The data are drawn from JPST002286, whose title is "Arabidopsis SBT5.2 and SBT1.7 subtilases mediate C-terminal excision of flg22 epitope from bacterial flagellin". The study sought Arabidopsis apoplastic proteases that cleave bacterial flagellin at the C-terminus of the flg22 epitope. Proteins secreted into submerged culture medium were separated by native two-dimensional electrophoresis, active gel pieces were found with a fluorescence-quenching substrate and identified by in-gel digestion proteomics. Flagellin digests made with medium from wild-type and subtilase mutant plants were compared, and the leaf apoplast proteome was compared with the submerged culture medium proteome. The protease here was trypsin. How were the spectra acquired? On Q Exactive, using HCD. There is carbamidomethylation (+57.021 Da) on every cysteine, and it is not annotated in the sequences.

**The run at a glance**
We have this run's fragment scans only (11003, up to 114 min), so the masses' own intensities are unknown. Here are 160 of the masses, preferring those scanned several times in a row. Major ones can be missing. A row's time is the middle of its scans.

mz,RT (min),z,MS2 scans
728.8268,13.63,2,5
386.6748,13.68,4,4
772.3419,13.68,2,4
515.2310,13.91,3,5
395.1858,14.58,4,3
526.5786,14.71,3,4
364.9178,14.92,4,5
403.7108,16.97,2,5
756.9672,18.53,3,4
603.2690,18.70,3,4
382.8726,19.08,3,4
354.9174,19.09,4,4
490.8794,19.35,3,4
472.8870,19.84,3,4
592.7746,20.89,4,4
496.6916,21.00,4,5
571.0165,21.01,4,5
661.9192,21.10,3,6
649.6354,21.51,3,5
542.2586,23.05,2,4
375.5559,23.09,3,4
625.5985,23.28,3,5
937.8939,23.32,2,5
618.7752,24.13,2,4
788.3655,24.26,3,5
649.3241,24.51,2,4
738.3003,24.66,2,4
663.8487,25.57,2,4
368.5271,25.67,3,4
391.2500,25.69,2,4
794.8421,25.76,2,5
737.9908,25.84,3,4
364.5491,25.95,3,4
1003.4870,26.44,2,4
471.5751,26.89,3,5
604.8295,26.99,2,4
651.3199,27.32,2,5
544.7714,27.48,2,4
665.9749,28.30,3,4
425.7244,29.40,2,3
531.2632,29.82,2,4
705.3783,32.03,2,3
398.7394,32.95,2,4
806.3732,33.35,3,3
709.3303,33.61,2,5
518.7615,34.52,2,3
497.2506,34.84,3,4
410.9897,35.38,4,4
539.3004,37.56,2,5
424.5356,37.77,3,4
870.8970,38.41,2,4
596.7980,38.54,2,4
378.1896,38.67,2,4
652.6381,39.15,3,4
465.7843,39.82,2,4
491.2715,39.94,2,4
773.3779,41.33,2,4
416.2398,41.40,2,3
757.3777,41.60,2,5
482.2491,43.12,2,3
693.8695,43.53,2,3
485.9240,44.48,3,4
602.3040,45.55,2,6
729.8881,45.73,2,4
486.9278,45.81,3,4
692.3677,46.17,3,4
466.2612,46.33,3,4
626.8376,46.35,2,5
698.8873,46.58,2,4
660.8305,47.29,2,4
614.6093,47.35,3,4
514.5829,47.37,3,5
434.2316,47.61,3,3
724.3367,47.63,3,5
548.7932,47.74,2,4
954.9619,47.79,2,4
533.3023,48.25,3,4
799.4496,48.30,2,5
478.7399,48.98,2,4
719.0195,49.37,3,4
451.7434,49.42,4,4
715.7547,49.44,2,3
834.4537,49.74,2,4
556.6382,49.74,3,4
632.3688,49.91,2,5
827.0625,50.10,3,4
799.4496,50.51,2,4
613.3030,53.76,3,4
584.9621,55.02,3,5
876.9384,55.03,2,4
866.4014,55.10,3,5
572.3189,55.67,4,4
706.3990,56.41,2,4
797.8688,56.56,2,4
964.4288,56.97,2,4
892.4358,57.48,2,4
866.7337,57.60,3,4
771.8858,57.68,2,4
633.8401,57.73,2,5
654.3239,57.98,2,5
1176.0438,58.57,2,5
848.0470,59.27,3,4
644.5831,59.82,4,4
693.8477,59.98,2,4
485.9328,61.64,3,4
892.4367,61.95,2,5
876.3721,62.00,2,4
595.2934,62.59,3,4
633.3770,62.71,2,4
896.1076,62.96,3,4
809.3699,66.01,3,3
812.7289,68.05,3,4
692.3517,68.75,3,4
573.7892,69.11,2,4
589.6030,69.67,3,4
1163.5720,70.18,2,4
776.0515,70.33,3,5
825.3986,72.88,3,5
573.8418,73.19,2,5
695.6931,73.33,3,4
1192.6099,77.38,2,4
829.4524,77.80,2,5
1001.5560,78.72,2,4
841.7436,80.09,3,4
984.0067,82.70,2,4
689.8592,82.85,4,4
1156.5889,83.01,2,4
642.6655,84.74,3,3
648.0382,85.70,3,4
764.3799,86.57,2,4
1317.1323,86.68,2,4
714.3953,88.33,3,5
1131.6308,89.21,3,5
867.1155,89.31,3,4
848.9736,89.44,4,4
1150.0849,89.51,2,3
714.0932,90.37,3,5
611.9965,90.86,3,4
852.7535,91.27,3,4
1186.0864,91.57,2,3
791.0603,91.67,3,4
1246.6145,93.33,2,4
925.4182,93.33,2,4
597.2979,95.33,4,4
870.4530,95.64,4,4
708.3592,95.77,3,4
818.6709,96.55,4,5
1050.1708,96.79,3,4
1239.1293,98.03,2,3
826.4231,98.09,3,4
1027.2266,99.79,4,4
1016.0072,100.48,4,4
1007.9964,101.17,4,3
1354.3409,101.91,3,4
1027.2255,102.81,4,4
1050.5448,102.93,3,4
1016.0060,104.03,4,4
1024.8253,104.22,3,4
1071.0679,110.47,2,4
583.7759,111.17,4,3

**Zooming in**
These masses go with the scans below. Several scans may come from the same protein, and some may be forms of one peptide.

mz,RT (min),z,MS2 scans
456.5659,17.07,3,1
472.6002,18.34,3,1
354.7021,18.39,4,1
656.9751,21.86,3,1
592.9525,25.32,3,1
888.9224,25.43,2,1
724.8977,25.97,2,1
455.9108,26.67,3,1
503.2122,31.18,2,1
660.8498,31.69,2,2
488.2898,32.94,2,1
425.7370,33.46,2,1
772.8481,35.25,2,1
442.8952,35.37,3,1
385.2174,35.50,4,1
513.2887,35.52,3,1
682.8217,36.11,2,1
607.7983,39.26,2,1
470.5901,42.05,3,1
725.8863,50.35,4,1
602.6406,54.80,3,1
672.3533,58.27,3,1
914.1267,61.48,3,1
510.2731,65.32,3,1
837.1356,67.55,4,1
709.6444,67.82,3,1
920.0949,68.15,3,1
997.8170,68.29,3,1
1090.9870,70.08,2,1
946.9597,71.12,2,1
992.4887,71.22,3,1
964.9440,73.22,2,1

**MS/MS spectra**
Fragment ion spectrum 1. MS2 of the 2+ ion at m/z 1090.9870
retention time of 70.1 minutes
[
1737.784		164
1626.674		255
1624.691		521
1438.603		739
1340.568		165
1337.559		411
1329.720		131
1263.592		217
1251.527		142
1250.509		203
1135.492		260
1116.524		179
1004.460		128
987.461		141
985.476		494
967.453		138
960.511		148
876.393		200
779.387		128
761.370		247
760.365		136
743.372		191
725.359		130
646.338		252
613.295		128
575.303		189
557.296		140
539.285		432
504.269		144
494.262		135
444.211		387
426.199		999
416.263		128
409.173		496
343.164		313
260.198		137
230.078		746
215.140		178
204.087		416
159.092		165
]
Putative peptide: DNLTLWTSDMQDDAADEIK
Confidence: very high
Next best: nothing close
From: 14-3-3-like protein GF14 omega (GRF2, Q01525, Arabidopsis thaliana)
Interpreted peaks: 159.092 is imm W; 215.140 is LT internal; 230.078 is b2; 260.198 is y2; 343.164 is b3; 426.199 is b4-H2O; 444.211 is b4; 504.269 is y4; 539.285 is b5-H2O; 557.296 is b5; 575.303 is y5; 646.338 is y6; 725.359 is b6-H2O; 743.372 is b6; 761.370 is y7; 876.393 is y8; 967.453 is y17-H2O^2; 1004.460 is y9; 1135.492 is y10; 1250.509 is y11; 1337.559 is y12; 1438.603 is y13; 1624.691 is y14; 1737.784 is y15

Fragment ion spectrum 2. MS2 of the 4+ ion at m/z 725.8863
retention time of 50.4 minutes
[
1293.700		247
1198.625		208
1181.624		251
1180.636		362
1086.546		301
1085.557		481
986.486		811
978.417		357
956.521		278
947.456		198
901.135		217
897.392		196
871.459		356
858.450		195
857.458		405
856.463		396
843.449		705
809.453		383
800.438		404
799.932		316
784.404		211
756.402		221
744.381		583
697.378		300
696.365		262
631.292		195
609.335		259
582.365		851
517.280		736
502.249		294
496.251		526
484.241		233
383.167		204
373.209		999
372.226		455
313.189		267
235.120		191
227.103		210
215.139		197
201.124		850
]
Putative peptide: SILSSHALFTSGTPHALHTVVLEEPEK
Confidence: high
Next best: nothing close
From: Amine oxidase (T4C9.130, Q9STI2, Arabidopsis thaliana)
Interpreted peaks: 201.124 is b2; 227.103 is EP internal; 235.120 is PH internal; 373.209 is y3; 383.167 is SSHA internal; 484.241 is y4-H2O; 502.249 is y4; 631.292 is y5; 696.365 is b7; 744.381 is y6; 799.932 is y14^2; 800.438 is b23^3; 809.453 is b8; 843.449 is y7; 956.521 is b9; 1180.636 is y10; 1198.625 is y22-NH3^2; 1293.700 is y11

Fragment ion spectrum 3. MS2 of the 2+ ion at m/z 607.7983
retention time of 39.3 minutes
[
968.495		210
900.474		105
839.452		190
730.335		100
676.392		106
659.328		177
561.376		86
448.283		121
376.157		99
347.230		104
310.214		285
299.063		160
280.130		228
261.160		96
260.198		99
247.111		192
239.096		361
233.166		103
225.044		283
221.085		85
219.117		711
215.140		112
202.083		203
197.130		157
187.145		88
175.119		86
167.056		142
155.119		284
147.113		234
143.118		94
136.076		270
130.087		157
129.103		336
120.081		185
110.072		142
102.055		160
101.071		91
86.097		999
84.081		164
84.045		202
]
Putative peptide: M[+15.9949]VEYDITSLK
Confidence: high
Next best: nothing close
From: Beta-hexosaminidase 1 (HEXO1, A7WM73, Arabidopsis thaliana)
Interpreted peaks: 84.045 is imm E-H2O; 84.081 is imm K-NH3; 86.097 is imm L/I; 102.055 is imm E; 129.103 is y1-H2O; 130.087 is y1-NH3; 136.076 is imm Y; 147.113 is y1; 187.145 is IT-CO internal; 197.130 is IT-H2O internal; 215.140 is IT internal; 219.117 is a2; 247.111 is b2; 260.198 is y2; 347.230 is y3; 376.157 is b3; 448.283 is y4; 676.392 is y6; 839.452 is y7; 968.495 is y8

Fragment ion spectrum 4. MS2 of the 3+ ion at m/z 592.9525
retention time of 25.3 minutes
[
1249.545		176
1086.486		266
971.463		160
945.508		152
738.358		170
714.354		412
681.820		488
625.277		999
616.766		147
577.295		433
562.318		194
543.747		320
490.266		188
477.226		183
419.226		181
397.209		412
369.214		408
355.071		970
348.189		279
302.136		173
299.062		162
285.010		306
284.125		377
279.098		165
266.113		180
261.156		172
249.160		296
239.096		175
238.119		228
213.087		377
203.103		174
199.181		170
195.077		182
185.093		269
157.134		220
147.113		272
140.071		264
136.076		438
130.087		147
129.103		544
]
Putative peptide: ETALLYDEQHSAASNK
Confidence: very high
Next best: nothing close
From: Aminopeptidase M1 (APM1, Q8VZH2, Arabidopsis thaliana)
Interpreted peaks: 129.103 is y1-H2O; 130.087 is y1-NH3; 136.076 is imm Y; 147.113 is y1; 203.103 is a2; 213.087 is b2-H2O; 261.156 is y2; 279.098 is YD internal; 284.125 is b3-H2O; 302.136 is b3; 348.189 is y3; 397.209 is b4-H2O; 419.226 is y4; 477.226 is y9-H2O^2; 490.266 is y5; 543.747 is y10^2; 577.295 is y6; 616.766 is y11-NH3^2; 625.277 is y11^2; 681.820 is y12^2; 714.354 is y7; 738.358 is y13^2; 971.463 is y9; 1086.486 is y10; 1249.545 is y11

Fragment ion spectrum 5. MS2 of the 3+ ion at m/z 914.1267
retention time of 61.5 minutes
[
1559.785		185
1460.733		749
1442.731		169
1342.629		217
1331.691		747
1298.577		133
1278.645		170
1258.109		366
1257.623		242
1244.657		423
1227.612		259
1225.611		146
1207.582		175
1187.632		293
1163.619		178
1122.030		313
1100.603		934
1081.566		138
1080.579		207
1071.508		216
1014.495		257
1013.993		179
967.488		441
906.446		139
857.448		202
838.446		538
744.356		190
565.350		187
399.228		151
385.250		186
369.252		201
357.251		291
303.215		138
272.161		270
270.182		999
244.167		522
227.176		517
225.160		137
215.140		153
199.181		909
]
Putative peptide: ILTGLTDSQLENLDM[+15.9949]IEGSEYVRK
Confidence: very high
Next best: nothing close
From: Protein AIG2 B (AIG2B, Q9MBH2, Arabidopsis thaliana)
Interpreted peaks: 199.181 is a2; 227.176 is b2; 272.161 is LTG internal; 303.215 is y2; 385.250 is b4; 565.350 is y4; 838.446 is y7; 906.446 is y15^2; 967.488 is y8; 1013.993 is y17^2; 1014.495 is y17^2 iso1; 1071.508 is y18^2; 1080.579 is y9; 1122.030 is y19^2; 1225.611 is y22-CH4SO^2; 1227.612 is y10; 1257.623 is y22^2; 1278.645 is y11-CH4SO; 1342.629 is y11
Looks chimeric with: GVLVESGSPEEFQLLPK (2+, m/z 914.99): 244.167 is y2; 270.182 is b3; 357.251 is y3; 369.252 is b4; 1100.603 is y9; 1187.632 is y10; 1244.657 is y11; 1331.691 is y12; 1460.733 is y13

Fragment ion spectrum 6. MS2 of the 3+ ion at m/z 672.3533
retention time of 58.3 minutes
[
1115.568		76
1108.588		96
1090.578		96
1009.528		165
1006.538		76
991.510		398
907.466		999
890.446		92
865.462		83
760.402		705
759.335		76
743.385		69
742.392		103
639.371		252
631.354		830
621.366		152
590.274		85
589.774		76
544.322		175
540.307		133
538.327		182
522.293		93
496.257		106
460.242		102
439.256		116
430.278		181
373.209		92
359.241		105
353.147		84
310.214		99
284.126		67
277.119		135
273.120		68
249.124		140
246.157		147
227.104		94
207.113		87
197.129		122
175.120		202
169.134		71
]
Putative peptide: VPVLETPEGSVFESNAIAR
Confidence: very high
Next best: nothing close
From: Probable elongation factor 1-gamma 1 (At1g09640, O04487, Arabidopsis thaliana)
Interpreted peaks: 169.134 is a2; 175.120 is y1; 197.129 is b2; 227.104 is PE internal; 246.157 is y2; 249.124 is FE-CO internal; 273.120 is SNA internal; 277.119 is FE internal; 284.126 is PEG internal; 310.214 is PVL internal; 359.241 is y3; 430.278 is y4; 439.256 is PVLE internal; 538.327 is b5; 540.307 is PVLET internal; 544.322 is y5; 621.366 is b6-H2O; 631.354 is y6; 639.371 is b6; 742.392 is y7-H2O; 760.402 is y7; 865.462 is b8; 890.446 is y8-NH3; 907.466 is y8; 991.510 is b10-H2O; 1006.538 is y9; 1009.528 is b10; 1090.578 is b11-H2O; 1108.588 is b11

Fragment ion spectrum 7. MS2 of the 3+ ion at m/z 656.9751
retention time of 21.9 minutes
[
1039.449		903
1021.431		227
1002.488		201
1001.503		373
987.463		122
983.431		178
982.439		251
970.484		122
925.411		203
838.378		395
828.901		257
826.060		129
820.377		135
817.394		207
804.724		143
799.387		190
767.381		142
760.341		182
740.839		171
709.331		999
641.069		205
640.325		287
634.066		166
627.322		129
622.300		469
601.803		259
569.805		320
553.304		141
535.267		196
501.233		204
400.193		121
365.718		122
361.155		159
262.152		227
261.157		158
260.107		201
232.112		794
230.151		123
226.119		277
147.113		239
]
Putative peptide: CVTKPGSSLGGSESSCISR
Confidence: very high
Next best: nothing close
From: Mitochondrial import inner membrane translocase subunit TIM13 (TIM13, Q9XH48, Arabidopsis thaliana)
Interpreted peaks: 230.151 is TK internal; 232.112 is a2; 260.107 is b2; 262.152 is y2; 361.155 is b3; 400.193 is b8-H2O^2; 535.267 is y4; 622.300 is y5; 709.331 is y6; 740.839 is y15^2; 799.387 is b8-H2O; 817.394 is b8; 820.377 is y7-H2O; 838.378 is y7; 925.411 is y8; 970.484 is b10-NH3; 982.439 is y9; 1021.431 is y10-H2O; 1039.449 is y10

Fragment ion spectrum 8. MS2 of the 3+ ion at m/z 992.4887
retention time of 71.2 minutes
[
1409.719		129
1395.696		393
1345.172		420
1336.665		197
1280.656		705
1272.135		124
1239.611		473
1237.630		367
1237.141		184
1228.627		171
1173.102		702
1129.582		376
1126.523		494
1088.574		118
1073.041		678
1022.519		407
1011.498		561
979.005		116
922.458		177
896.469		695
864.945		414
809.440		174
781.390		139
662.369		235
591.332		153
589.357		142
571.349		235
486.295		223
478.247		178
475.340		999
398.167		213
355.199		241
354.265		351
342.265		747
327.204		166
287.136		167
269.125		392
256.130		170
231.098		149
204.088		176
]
Putative peptide: NATESQSLTSIDRYGILDDSFALTMAR
Confidence: very high
Next best: nothing close
From: Aminopeptidase M1 (APM1, Q8VZH2, Arabidopsis thaliana)
Interpreted peaks: 231.098 is TE internal; 269.125 is b3-H2O; 287.136 is b3; 398.167 is b4-H2O; 478.247 is y4; 591.332 is y5; 662.369 is y6; 809.440 is y7; 864.945 is y15^2; 896.469 is y8; 922.458 is y16^2; 979.005 is y17^2; 1011.498 is y9; 1022.519 is y18^2; 1073.041 is y19^2; 1126.523 is y10; 1129.582 is y20^2; 1173.102 is y21^2; 1228.627 is y22-NH3^2; 1237.141 is y22^2; 1239.611 is y11; 1272.135 is y23-NH3^2; 1280.656 is y23^2; 1336.665 is y24-NH3^2; 1345.172 is y24^2; 1395.696 is y25^2; 1409.719 is y13

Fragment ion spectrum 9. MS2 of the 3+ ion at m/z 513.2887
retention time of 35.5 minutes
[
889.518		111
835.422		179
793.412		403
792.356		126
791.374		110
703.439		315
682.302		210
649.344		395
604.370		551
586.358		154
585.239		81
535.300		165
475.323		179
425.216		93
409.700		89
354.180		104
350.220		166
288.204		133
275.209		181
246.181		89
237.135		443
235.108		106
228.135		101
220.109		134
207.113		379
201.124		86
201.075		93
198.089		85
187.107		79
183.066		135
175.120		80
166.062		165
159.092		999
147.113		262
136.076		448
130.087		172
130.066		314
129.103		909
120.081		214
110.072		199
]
Putative peptide: VHINANWVESIKK
Confidence: very high
Next best: nothing close
From: Aminopeptidase M1 (APM1, Q8VZH2, Arabidopsis thaliana)
Interpreted peaks: 110.072 is imm H; 129.103 is y1-H2O; 130.087 is y1-NH3; 147.113 is y1; 159.092 is imm W; 201.124 is SI internal; 228.135 is IN internal; 237.135 is b2; 275.209 is y2; 350.220 is b3; 409.700 is b7-NH3^2; 475.323 is y4; 535.300 is b5; 586.358 is y5-H2O; 604.370 is y5; 649.344 is b6; 703.439 is y6; 835.422 is b7; 889.518 is y7

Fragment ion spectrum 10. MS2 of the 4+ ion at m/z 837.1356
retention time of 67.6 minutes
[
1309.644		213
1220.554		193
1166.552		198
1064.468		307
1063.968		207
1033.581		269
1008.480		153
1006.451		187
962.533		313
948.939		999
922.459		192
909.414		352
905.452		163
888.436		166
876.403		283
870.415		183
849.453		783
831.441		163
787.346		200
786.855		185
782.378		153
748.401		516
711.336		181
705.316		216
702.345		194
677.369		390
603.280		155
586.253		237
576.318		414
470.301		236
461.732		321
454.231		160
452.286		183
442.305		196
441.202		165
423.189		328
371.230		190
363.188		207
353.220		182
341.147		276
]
Putative peptide: QVETYVWANKDDPNLYGEWDFEEWRR
Confidence: high
Next best: nothing close
From: Protein AIG2 B (AIG2B, Q9MBH2, Arabidopsis thaliana)
Interpreted peaks: 441.202 is b4-NH3; 461.732 is y6^2; 603.280 is b5-H2O; 702.345 is b6-H2O; 705.316 is y10^2; 786.855 is y11^2; 888.436 is b7-H2O; 922.459 is y6; 948.939 is y14^2; 1006.451 is y15^2; 1063.968 is y16^2; 1064.468 is y16^2 iso1; 1220.554 is y19^2

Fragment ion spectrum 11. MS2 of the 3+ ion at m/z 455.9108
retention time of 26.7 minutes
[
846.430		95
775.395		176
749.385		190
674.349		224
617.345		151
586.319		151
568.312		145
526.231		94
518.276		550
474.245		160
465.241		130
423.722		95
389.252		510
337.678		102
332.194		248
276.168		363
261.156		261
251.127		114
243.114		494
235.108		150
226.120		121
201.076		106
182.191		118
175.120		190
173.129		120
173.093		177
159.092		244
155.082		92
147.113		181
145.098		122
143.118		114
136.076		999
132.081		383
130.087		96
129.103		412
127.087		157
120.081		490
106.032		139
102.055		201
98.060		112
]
Putative peptide: KQVETYVWANK
Confidence: very high
Next best: nothing close
From: Protein AIG2 B (AIG2B, Q9MBH2, Arabidopsis thaliana)
Interpreted peaks: 102.055 is imm E; 129.103 is y1-H2O; 130.087 is y1-NH3; 136.076 is imm Y; 147.113 is y1; 159.092 is imm W; 251.127 is y4-NH3^2; 261.156 is y2; 332.194 is y3; 518.276 is y4; 568.312 is b5-H2O; 586.319 is b5; 617.345 is y5; 749.385 is b6

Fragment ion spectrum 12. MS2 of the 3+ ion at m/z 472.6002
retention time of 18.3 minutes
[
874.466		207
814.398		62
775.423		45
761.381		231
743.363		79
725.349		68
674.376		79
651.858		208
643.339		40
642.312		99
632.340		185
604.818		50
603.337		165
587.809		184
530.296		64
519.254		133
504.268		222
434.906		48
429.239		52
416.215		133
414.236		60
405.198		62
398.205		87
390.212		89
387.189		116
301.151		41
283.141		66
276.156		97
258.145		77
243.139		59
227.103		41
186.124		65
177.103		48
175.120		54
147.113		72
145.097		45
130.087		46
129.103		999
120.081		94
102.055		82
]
Putative peptide: IKDGKLELEQSR
Confidence: very high
Next best: nothing close
From: Aminopeptidase M1 (APM1, Q8VZH2, Arabidopsis thaliana)
Interpreted peaks: 102.055 is imm E; 175.120 is y1; 301.151 is KDG internal; 390.212 is y3; 414.236 is b4; 434.906 is y11^3; 519.254 is y4; 530.296 is y9^2; 587.809 is y10^2; 632.340 is y5; 643.339 is y11-NH3^2; 651.858 is y11^2; 761.381 is y6; 874.466 is y7
Looks chimeric with: KGETPETAVVEEK (3+, m/z 472.91): 147.113 is y1; 186.124 is b2; 276.156 is y2; 405.198 is y3; 416.215 is b4; 504.268 is y4; 603.337 is y5; 642.312 is b6; 674.376 is y6; 743.363 is b7; 775.423 is y7; 814.398 is b8

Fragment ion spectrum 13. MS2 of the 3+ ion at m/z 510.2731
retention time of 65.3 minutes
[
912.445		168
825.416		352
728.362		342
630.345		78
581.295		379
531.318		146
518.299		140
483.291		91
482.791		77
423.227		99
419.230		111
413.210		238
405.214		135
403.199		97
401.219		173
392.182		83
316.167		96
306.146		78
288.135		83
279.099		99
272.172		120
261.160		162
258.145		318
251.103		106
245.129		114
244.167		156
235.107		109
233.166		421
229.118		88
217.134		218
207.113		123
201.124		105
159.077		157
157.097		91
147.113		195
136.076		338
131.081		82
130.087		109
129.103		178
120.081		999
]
Putative peptide: FISAVVSPFASFEK
Confidence: very high
Next best: nothing close
From: Aminopeptidase M1 (APM1, Q8VZH2, Arabidopsis thaliana)
Interpreted peaks: 120.081 is imm F; 129.103 is y1-H2O; 130.087 is y1-NH3; 131.081 is SA-CO internal; 147.113 is y1; 159.077 is SA internal; 201.124 is IS internal; 207.113 is SF-CO internal; 217.134 is PF-CO internal; 233.166 is a2; 235.107 is SF internal; 245.129 is PF internal; 258.145 is y2-H2O; 261.160 is b2; 288.135 is FAS-H2O internal; 306.146 is FAS internal; 316.167 is PFA internal; 401.219 is b4-H2O; 403.199 is SPFA internal; 405.214 is y3-H2O; 413.210 is y7^2; 419.230 is b4; 423.227 is y3; 518.299 is b5; 581.295 is y5; 728.362 is y6; 825.416 is y7; 912.445 is y8

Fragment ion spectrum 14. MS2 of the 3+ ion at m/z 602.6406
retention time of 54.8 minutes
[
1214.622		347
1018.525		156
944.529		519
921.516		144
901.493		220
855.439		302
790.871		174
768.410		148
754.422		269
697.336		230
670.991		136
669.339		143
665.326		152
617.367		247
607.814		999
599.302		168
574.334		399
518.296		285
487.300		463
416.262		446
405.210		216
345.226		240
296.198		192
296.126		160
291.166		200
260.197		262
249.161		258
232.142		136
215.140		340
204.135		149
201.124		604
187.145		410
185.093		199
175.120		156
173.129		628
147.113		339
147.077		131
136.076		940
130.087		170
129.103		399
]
Putative peptide: LSLYDPSEFHVINSGK
Confidence: very high
Next best: nothing close
From: Amine oxidase (T4C9.130, Q9STI2, Arabidopsis thaliana)
Interpreted peaks: 129.103 is y1-H2O; 130.087 is y1-NH3; 136.076 is imm Y; 147.113 is y1; 173.129 is a2; 185.093 is PS internal; 201.124 is b2; 204.135 is y2; 291.166 is y3; 296.198 is b3-H2O; 405.210 is y4; 518.296 is y5; 599.302 is y11-NH3^2; 607.814 is y11^2; 617.367 is y6; 665.326 is y12^2; 697.336 is PSEFHV internal; 754.422 is y7; 901.493 is y8; 1214.622 is y11

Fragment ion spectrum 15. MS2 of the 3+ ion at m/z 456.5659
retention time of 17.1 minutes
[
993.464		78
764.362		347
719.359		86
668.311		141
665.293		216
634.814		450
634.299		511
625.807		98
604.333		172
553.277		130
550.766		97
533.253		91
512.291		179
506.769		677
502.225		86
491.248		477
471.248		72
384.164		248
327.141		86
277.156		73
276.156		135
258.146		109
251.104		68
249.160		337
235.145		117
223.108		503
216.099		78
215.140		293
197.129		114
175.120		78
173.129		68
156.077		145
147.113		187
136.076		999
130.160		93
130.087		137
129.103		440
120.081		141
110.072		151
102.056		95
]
Putative peptide: VYRETDLSQEK
Confidence: very high
Next best: nothing close
From: Aminopeptidase M1 (APM1, Q8VZH2, Arabidopsis thaliana)
Interpreted peaks: 102.056 is imm E; 129.103 is y1-H2O; 130.087 is y1-NH3; 136.076 is imm Y; 147.113 is y1; 216.099 is SQ internal; 235.145 is a2; 258.146 is y2-H2O; 276.156 is y2; 491.248 is y4; 502.225 is RETD internal; 553.277 is y9^2; 604.333 is y5; 625.807 is y10-H2O^2; 634.814 is y10^2; 719.359 is y6; 764.362 is b6

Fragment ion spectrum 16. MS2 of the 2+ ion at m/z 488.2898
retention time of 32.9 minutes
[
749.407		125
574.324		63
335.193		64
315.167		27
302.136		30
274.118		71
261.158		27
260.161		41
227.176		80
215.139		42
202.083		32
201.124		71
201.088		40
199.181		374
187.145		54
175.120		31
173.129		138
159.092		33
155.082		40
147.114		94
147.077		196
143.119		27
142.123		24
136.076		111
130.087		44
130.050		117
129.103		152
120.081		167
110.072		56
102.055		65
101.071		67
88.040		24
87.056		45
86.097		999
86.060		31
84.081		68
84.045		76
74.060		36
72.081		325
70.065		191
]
Putative peptide: LISDVISTK
Confidence: high
Next best: nothing close
From: GDSL esterase/lipase At2g30220 (At2g30220, O22918, Arabidopsis thaliana)
Interpreted peaks: 72.081 is imm V; 74.060 is imm T; 84.081 is imm K-NH3; 86.097 is imm L/I; 88.040 is imm D; 129.103 is y1-H2O; 130.087 is y1-NH3; 147.114 is y1; 173.129 is IS-CO internal; 199.181 is a2; 201.124 is IS internal; 227.176 is b2; 302.136 is SDV internal; 335.193 is y3; 749.407 is y7

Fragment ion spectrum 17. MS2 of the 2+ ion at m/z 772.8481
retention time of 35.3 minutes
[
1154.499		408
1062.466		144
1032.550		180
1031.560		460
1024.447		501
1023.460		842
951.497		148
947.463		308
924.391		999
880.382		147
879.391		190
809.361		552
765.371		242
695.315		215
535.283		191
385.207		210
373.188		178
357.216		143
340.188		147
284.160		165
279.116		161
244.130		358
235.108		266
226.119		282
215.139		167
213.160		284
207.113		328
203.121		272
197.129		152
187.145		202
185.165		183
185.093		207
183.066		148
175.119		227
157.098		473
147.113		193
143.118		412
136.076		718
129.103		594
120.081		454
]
Putative peptide: GVSFMVDNCSTTAR
Confidence: very high
Next best: nothing close
From: Ketol-acid reductoisomerase, chloroplastic (At3g58610, Q05758, Arabidopsis thaliana)
Interpreted peaks: 120.081 is imm F; 129.103 is a2; 157.098 is b2; 175.119 is y1; 207.113 is SF-CO internal; 226.119 is b3-H2O; 235.108 is SF internal; 244.130 is b3; 279.116 is FM internal; 373.188 is b4-H2O; 535.283 is y5; 695.315 is y6; 809.361 is y7; 924.391 is y8; 1023.460 is y9; 1154.499 is y10

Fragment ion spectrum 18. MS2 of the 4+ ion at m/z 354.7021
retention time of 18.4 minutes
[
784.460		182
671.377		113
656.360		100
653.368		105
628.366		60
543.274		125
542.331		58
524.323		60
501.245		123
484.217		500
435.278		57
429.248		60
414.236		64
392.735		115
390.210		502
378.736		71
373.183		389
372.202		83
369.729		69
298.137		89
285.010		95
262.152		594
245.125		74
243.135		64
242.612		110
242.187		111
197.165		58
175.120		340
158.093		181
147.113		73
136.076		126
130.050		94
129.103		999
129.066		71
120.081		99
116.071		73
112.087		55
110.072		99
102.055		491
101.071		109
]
The same neutral mass as scan 12, in a different charge state and at about the same time. Shared peaks include that scan's b4, y1 and y3.
Putative peptide: IKDGKLELEQSR
Confidence: very high
Next best: nothing close
From: Aminopeptidase M1 (APM1, Q8VZH2, Arabidopsis thaliana)
Interpreted peaks: 101.071 is imm Q; 102.055 is imm E; 112.087 is imm R-NH3; 158.093 is y1-NH3; 175.120 is y1; 242.187 is b2; 243.135 is LE internal; 245.125 is y2-NH3; 262.152 is y2; 372.202 is y3-H2O; 373.183 is y3-NH3; 390.210 is y3; 392.735 is b7^2; 414.236 is b4; 429.248 is KDGK internal; 501.245 is y4-H2O; 524.323 is b5-H2O; 542.331 is b5; 784.460 is b7

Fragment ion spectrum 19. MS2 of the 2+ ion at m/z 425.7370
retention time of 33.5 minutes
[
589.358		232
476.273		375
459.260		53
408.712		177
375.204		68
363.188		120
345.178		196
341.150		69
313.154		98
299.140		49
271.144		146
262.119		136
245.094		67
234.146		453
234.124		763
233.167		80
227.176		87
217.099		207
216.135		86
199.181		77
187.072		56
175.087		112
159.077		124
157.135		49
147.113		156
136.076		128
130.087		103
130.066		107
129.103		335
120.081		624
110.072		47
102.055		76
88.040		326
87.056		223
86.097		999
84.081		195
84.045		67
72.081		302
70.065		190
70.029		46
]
Putative peptide: NFLLESK
Confidence: very high
Next best: nothing close
From: Aminopeptidase M1 (APM1, Q8VZH2, Arabidopsis thaliana)
Interpreted peaks: 84.045 is imm E-H2O; 84.081 is imm K-NH3; 86.097 is imm L/I; 87.056 is a1; 102.055 is imm E; 120.081 is imm F; 129.103 is y1-H2O; 130.087 is y1-NH3; 147.113 is y1; 199.181 is LL-CO internal; 216.135 is y2-H2O; 227.176 is LL internal; 234.124 is a2; 234.146 is y2; 245.094 is b2-NH3; 262.119 is b2; 345.178 is y3-H2O; 363.188 is y3; 375.204 is b3; 476.273 is y4; 589.358 is y5

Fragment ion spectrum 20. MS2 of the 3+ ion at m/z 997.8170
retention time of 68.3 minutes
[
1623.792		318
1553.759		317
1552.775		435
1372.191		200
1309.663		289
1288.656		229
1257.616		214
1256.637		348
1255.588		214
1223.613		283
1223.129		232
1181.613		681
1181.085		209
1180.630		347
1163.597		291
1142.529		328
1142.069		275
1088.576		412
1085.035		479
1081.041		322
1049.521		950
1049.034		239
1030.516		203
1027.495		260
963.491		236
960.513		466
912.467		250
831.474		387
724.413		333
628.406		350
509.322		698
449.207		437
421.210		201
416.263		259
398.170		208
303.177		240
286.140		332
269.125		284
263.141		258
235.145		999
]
Relative to scan 8, the neutral mass is about 15.98 Da heavier. Moved by the same mass, divided by the ion's charge: scan 8's y8 to 912.467, y9 to 1027.495, y10 to 1142.529, y11 to 1255.588, y18^2 to 1030.516.
Putative peptide: NATESQSLTSIDRYGILDDSFALTM[+15.9949]AR
Confidence: high
Next best: nothing close
From: Aminopeptidase M1 (APM1, Q8VZH2, Arabidopsis thaliana)
Interpreted peaks: 269.125 is b3-H2O; 398.170 is b4-H2O; 912.467 is y8; 963.491 is y9-CH4SO; 1027.495 is y9; 1030.516 is y18^2; 1081.041 is y19^2; 1142.529 is y10; 1181.085 is y21^2; 1255.588 is y11; 1288.656 is y23^2; 1623.792 is b15

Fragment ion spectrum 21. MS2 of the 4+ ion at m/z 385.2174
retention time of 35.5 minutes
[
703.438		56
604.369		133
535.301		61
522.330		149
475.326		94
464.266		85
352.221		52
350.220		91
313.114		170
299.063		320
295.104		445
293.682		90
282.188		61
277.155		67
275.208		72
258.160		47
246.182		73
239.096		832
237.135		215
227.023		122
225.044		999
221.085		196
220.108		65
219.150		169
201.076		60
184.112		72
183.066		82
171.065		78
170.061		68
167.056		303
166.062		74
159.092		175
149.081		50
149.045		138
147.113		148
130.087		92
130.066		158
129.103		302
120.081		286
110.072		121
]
Same neutral mass as scan 9, at another charge and at about the same time. Recurring here: that scan's b2, b3, b5, y1, y2, y4, y5 and y6.
Putative peptide: VHINANWVESIKK
Confidence: very high
Next best: nothing close
From: Aminopeptidase M1 (APM1, Q8VZH2, Arabidopsis thaliana)
Interpreted peaks: 110.072 is imm H; 129.103 is y1-H2O; 130.087 is y1-NH3; 147.113 is y1; 159.092 is imm W; 237.135 is b2; 275.208 is y2; 293.682 is y5-H2O^2; 350.220 is b3; 352.221 is y6^2; 464.266 is b4; 475.326 is y4; 535.301 is b5; 604.369 is y5; 703.438 is y6

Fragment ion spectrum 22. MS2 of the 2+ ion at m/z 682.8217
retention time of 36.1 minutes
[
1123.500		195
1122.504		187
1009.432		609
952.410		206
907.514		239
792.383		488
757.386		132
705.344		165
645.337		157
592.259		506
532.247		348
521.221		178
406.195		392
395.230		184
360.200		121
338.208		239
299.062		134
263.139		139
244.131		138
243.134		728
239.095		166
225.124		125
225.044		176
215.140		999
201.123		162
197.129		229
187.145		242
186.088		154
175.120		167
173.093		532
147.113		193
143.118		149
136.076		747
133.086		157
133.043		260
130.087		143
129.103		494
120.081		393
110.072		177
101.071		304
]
Putative peptide: ELLGCSIADGSDK
Confidence: very high
Next best: nothing close
From: Aminopeptidase M1 (APM1, Q8VZH2, Arabidopsis thaliana)
Interpreted peaks: 129.103 is y1-H2O; 130.087 is y1-NH3; 133.043 is imm C(cam); 147.113 is y1; 201.123 is SI internal; 215.140 is a2; 225.124 is b2-H2O; 243.134 is b2; 244.131 is y2-H2O; 338.208 is b3-H2O; 395.230 is b4-H2O; 406.195 is y4; 521.221 is y5; 592.259 is y6; 705.344 is y7; 792.383 is y8; 952.410 is y9; 1009.432 is y10; 1122.504 is y11; 1123.500 is y11 iso1

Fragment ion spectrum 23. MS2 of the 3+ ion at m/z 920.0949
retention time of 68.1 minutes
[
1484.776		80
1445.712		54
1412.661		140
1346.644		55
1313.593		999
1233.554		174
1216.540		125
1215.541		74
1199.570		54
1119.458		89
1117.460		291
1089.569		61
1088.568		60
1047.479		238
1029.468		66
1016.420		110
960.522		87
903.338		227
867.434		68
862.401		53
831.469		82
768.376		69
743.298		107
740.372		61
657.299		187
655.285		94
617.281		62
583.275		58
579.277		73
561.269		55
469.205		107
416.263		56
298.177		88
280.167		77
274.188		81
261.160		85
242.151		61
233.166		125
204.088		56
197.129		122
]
Putative peptide: FLSSGSPGEGQWIVPVTLCCGSYEK
Confidence: high
Next best: nothing close
From: Aminopeptidase M1 (APM1, Q8VZH2, Arabidopsis thaliana)
Interpreted peaks: 197.129 is VP internal; 233.166 is a2; 261.160 is b2; 280.167 is PVT-H2O internal; 298.177 is PVT internal; 469.205 is PGEGQ internal; 561.269 is b6-H2O; 579.277 is b6; 583.275 is y5; 655.285 is PGEGQW internal; 657.299 is y11^2; 862.401 is b9; 903.338 is y7; 1016.420 is y8; 1029.468 is b11-H2O; 1047.479 is b11; 1117.460 is y9; 1215.541 is b12-H2O; 1216.540 is y10; 1233.554 is b12; 1313.593 is y11; 1346.644 is b13; 1412.661 is y12; 1445.712 is b14

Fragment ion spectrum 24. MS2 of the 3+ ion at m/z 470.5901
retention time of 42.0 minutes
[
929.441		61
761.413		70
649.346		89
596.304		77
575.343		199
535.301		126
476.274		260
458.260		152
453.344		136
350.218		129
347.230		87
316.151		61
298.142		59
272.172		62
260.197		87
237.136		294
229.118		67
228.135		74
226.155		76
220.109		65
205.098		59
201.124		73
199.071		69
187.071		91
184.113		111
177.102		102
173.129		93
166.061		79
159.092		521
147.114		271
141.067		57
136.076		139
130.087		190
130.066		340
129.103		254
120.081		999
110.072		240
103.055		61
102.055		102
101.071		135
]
Against scan 21, this peptide measures about 128.09 Da lighter. Recurring here: that scan's b2, b3, b5 and y1. Shifted by that mass: that scan's y4 to 347.230 (y3 here), y5 to 476.274 (y4 here), y6 to 575.343 (y5 here).
Putative peptide: VHINANWVESIK
Confidence: very high
Next best: nothing close
From: Aminopeptidase M1 (APM1, Q8VZH2, Arabidopsis thaliana)
Interpreted peaks: 102.055 is imm E; 110.072 is imm H; 129.103 is y1-H2O; 130.087 is y1-NH3; 147.114 is y1; 159.092 is imm W; 173.129 is SI-CO internal; 201.124 is SI internal; 228.135 is IN internal; 229.118 is VE internal; 237.136 is b2; 260.197 is y2; 298.142 is VES-H2O internal; 316.151 is VES internal; 347.230 is y3; 350.218 is b3; 458.260 is y4-H2O; 476.274 is y4; 535.301 is b5; 575.343 is y5; 649.346 is b6; 761.413 is y6

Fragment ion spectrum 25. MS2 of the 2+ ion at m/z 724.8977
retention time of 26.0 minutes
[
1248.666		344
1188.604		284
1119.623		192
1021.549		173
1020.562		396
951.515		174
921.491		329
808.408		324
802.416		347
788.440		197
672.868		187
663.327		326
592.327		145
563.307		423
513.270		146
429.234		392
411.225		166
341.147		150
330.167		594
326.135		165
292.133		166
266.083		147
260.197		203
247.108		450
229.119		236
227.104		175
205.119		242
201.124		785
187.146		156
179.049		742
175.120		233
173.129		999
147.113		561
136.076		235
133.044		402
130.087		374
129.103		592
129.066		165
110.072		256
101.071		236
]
Putative peptide: TVEVVLTDTSEKK
Confidence: very high
Next best: nothing close
From: Protein AIG2 B (AIG2B, Q9MBH2, Arabidopsis thaliana)
Interpreted peaks: 129.103 is y1-H2O; 130.087 is y1-NH3; 147.113 is y1; 173.129 is a2; 201.124 is b2; 229.119 is VE internal; 330.167 is b3; 411.225 is b4-H2O; 429.234 is b4; 592.327 is y5; 808.408 is y7; 921.491 is y8; 1020.562 is y9; 1119.623 is y10; 1248.666 is y11

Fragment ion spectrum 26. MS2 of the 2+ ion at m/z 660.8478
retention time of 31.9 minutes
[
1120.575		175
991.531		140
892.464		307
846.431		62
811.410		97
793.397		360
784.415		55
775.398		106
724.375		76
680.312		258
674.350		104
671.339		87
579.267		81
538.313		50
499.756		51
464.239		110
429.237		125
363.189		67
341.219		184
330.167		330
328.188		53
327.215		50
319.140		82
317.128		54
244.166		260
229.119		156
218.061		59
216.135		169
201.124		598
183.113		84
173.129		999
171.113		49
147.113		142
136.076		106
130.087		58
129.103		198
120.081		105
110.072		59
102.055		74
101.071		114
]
Relative to scan 25, this peptide measures about 128.10 Da lighter. Shared peaks include scan 25's b2, b3, b4 and y1. Moved by the same mass: that scan's y5 to 464.239 (y4 here), y7 to 680.312 (y6 here), y8 to 793.397 (y7 here), y9 to 892.464 (y8 here), y10 to 991.531 (y9 here).
Putative peptide: TVEVVLTDTSEK
Confidence: very high
Next best: nothing close
From: Protein AIG2 B (AIG2B, Q9MBH2, Arabidopsis thaliana)
Interpreted peaks: 102.055 is imm E; 129.103 is y1-H2O; 130.087 is y1-NH3; 147.113 is y1; 173.129 is a2; 183.113 is b2-H2O; 201.124 is b2; 229.119 is VE internal; 328.188 is VEV internal; 330.167 is b3; 363.189 is y3; 429.237 is b4; 464.239 is y4; 579.267 is y5; 680.312 is y6; 793.397 is y7; 892.464 is y8; 991.531 is y9; 1120.575 is y10

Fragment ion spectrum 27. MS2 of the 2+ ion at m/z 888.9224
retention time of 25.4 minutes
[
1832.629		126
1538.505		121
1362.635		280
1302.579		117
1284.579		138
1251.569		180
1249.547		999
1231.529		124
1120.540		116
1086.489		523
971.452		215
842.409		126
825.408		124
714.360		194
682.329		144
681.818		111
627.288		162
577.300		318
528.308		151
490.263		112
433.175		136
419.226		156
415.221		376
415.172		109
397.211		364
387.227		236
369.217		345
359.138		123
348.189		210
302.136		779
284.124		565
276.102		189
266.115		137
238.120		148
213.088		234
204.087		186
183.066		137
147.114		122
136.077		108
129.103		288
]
Same neutral mass as scan 4, at another charge and at about the same time. The peaks in common include that scan's y4, y5, y6, y7, y9, y10, y11 and y12^2.
Putative peptide: ETALLYDEQHSAASNK
Confidence: very high
Next best: nothing close
From: Aminopeptidase M1 (APM1, Q8VZH2, Arabidopsis thaliana)
Interpreted peaks: 129.103 is y1-H2O; 136.077 is imm Y; 147.114 is y1; 213.088 is b2-H2O; 284.124 is b3-H2O; 302.136 is b3; 348.189 is y3; 387.227 is a4; 397.211 is b4-H2O; 415.221 is b4; 419.226 is y4; 490.263 is y5; 528.308 is b5; 577.300 is y6; 681.818 is y12^2; 714.360 is y7; 842.409 is y8; 971.452 is y9; 1086.489 is y10; 1231.529 is y11-H2O; 1249.547 is y11; 1362.635 is y12

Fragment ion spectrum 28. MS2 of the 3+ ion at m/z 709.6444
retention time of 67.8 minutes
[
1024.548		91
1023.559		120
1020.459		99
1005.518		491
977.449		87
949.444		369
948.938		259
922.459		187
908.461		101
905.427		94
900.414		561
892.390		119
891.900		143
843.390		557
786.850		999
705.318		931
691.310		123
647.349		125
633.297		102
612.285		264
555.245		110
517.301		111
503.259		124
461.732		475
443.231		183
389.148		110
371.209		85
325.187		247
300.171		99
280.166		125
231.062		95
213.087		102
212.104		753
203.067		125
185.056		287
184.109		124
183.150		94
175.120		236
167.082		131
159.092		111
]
Against scan 10, this peptide measures about 1218.60 Da lighter. The peaks in common include that scan's y6, y6^2, y10^2, y11^2 and y14^2.
Putative peptide: DDPNLYGEWDFEEWRR
Confidence: very high
Next best: nothing close
From: Protein AIG2 B (AIG2B, Q9MBH2, Arabidopsis thaliana)
Interpreted peaks: 159.092 is imm W; 175.120 is y1; 184.109 is PN-CO internal; 203.067 is a2; 212.104 is PN internal; 213.087 is DP internal; 231.062 is b2; 325.187 is PNL internal; 461.732 is y6^2; 517.301 is y3; 555.245 is b5; 612.285 is y8^2; 705.318 is y10^2; 786.850 is y11^2; 843.390 is y12^2; 891.900 is y13-NH3^2; 900.414 is y13^2; 905.427 is y6-NH3; 922.459 is y6; 948.938 is y14^2; 949.444 is y14^2 iso1; 1020.459 is y7-NH3

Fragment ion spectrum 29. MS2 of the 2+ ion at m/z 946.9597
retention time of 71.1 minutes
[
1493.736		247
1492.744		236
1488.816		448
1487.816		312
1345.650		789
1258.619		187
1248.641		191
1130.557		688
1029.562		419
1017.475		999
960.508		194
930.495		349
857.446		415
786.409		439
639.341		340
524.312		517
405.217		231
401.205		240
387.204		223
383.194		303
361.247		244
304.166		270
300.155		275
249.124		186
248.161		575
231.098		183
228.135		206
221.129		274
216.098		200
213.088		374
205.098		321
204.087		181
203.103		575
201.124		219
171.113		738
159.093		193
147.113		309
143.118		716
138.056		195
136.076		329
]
Putative peptide: GLETFSQLCAFDYITK
Confidence: very high
Next best: nothing close
From: Beta-hexosaminidase 1 (HEXO1, A7WM73, Arabidopsis thaliana)
Interpreted peaks: 136.076 is imm Y; 143.118 is a2; 147.113 is y1; 171.113 is b2; 203.103 is ET-CO internal; 213.088 is ET-H2O internal; 216.098 is SQ internal; 221.129 is TF-CO internal; 231.098 is ET internal; 248.161 is y2; 249.124 is TF internal; 300.155 is b3; 361.247 is y3; 383.194 is b4-H2O; 401.205 is b4; 524.312 is y4; 639.341 is y5; 786.409 is y6; 857.446 is y7; 1017.475 is y8; 1130.557 is y9; 1258.619 is y10; 1345.650 is y11

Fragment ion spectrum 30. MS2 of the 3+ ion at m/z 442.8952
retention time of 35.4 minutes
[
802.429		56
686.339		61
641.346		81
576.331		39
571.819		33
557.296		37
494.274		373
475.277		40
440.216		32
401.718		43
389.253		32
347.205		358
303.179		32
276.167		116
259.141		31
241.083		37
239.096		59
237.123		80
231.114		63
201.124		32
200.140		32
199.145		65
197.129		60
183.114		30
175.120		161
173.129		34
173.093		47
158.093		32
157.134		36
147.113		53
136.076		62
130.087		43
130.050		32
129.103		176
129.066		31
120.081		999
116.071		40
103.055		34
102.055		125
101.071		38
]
Putative peptide: AKEVEEFFATR
Confidence: very high
Next best: nothing close
From: Aminopeptidase M1 (APM1, Q8VZH2, Arabidopsis thaliana)
Interpreted peaks: 102.055 is imm E; 120.081 is imm F; 158.093 is y1-NH3; 173.093 is AT internal; 175.120 is y1; 183.114 is b2-NH3; 200.140 is b2; 259.141 is y2-NH3; 276.167 is y2; 347.205 is y3; 494.274 is y4; 557.296 is b5; 641.346 is y5; 686.339 is b6

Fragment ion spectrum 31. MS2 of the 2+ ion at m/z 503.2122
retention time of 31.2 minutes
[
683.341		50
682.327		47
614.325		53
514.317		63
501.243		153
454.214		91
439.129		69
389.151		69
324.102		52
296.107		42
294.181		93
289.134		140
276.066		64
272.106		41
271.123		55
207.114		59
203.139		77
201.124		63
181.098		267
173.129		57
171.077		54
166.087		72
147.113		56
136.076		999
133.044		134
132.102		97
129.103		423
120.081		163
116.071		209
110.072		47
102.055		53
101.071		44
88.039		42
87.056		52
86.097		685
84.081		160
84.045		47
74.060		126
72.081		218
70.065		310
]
Putative peptide: YCDFICK
Confidence: moderate
Next best: nothing close
From: Uncharacterized protein (LOC107775963, A0A1S3YG50, Nicotiana tabacum), if the peptide is right
Interpreted peaks: 84.081 is imm K-NH3; 86.097 is imm L/I; 88.039 is imm D; 120.081 is imm F; 129.103 is y1-H2O; 133.044 is imm C(cam); 136.076 is imm Y; 147.113 is y1; 289.134 is y2-H2O; 296.107 is a2; 324.102 is b2; 439.129 is b3; 682.327 is y5

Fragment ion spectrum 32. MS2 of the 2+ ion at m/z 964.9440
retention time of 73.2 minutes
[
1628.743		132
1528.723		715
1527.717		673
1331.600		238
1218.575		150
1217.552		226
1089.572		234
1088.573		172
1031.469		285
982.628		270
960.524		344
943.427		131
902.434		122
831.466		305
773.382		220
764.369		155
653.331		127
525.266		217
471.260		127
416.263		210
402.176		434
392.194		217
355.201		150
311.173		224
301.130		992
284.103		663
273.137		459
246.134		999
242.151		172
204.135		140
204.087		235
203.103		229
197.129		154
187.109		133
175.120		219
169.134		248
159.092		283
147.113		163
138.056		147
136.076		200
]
Putative peptide: NWTPVNWEETFSSFGK
Confidence: very high
Next best: nothing close
From: Beta-hexosaminidase 1 (HEXO1, A7WM73, Arabidopsis thaliana)
Interpreted peaks: 147.113 is y1; 159.092 is imm W; 169.134 is PV-CO internal; 187.109 is y2-NH3; 197.129 is PV internal; 204.135 is y2; 273.137 is a2; 284.103 is b2-NH3; 301.130 is b2; 311.173 is PVN internal; 402.176 is b3; 525.266 is y5; 764.369 is y13^2; 773.382 is y7; 902.434 is y8; 1031.469 is y9; 1217.552 is y10; 1331.600 is y11; 1527.717 is y13; 1528.723 is y13 iso1; 1628.743 is y14

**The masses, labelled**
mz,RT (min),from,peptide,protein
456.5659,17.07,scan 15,VYRETDLSQEK,APM1
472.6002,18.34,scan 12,IKDGKLELEQSR,APM1
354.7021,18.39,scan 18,IKDGKLELEQSR,APM1
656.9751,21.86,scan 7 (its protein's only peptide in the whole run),CVTKPGSSLGGSESSCISR,TIM13 (rests on one peptide)
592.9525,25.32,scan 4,ETALLYDEQHSAASNK,APM1
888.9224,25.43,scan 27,ETALLYDEQHSAASNK,APM1
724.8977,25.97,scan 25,TVEVVLTDTSEKK,AIG2B
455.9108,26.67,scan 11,KQVETYVWANK,AIG2B
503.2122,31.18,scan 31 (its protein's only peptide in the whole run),YCDFICK (uncertain),"Uncharacterized protein (A0A1S3YG50), if the peptide is right (rests on one peptide)"
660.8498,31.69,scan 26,TVEVVLTDTSEK,AIG2B
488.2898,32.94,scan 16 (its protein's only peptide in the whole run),LISDVISTK,At2g30220 (rests on one peptide)
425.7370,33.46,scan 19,NFLLESK,APM1
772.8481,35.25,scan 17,GVSFMVDNCSTTAR,At3g58610
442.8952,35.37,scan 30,AKEVEEFFATR,APM1
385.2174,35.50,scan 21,VHINANWVESIKK,APM1
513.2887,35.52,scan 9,VHINANWVESIKK,APM1
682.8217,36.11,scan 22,ELLGCSIADGSDK,APM1
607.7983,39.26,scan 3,M[+15.9949]VEYDITSLK,HEXO1
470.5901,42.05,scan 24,VHINANWVESIK,APM1
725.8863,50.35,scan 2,SILSSHALFTSGTPHALHTVVLEEPEK,T4C9.130
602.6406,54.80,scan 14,LSLYDPSEFHVINSGK,T4C9.130
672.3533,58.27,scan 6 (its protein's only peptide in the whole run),VPVLETPEGSVFESNAIAR,At1g09640 (rests on one peptide)
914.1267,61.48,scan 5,ILTGLTDSQLENLDM[+15.9949]IEGSEYVRK,AIG2B
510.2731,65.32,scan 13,FISAVVSPFASFEK,APM1
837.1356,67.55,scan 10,QVETYVWANKDDPNLYGEWDFEEWRR,AIG2B
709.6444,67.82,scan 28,DDPNLYGEWDFEEWRR,AIG2B
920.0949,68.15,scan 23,FLSSGSPGEGQWIVPVTLCCGSYEK,APM1
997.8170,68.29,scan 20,NATESQSLTSIDRYGILDDSFALTM[+15.9949]AR,APM1
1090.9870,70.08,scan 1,DNLTLWTSDMQDDAADEIK,GRF2
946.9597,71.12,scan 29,GLETFSQLCAFDYITK,HEXO1
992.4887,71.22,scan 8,NATESQSLTSIDRYGILDDSFALTMAR,APM1
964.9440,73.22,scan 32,NWTPVNWEETFSSFGK,HEXO1

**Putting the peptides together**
- Scans 2 and 14: 2 peptides of Amine oxidase (T4C9.130, Q9STI2, Arabidopsis thaliana). These scans cover residues 112-138 and 600-615 of its 756 residues.
- Scans 3, 29 and 32: 3 peptides of Beta-hexosaminidase 1 (HEXO1, A7WM73, Arabidopsis thaliana). These scans cover residues 97-106, 153-168 and 374-389 of its 541 residues.
- Scans 4, 8, 9, 12, 13, 15, 18, 19, 20, 21, 22, 23, 24, 27 and 30: 11 peptides of Aminopeptidase M1 (APM1, Q8VZH2, Arabidopsis thaliana). These scans cover residues 283-298, 464-500, 503-509, 517-529, 561-587, 731-741, 813-837 and 853-865 of its 879 residues.
- Scans 5, 10, 11, 25, 26 and 28: 6 peptides of Protein AIG2 B (AIG2B, Q9MBH2, Arabidopsis thaliana). These scans cover residues 67-129 of its 169 residues.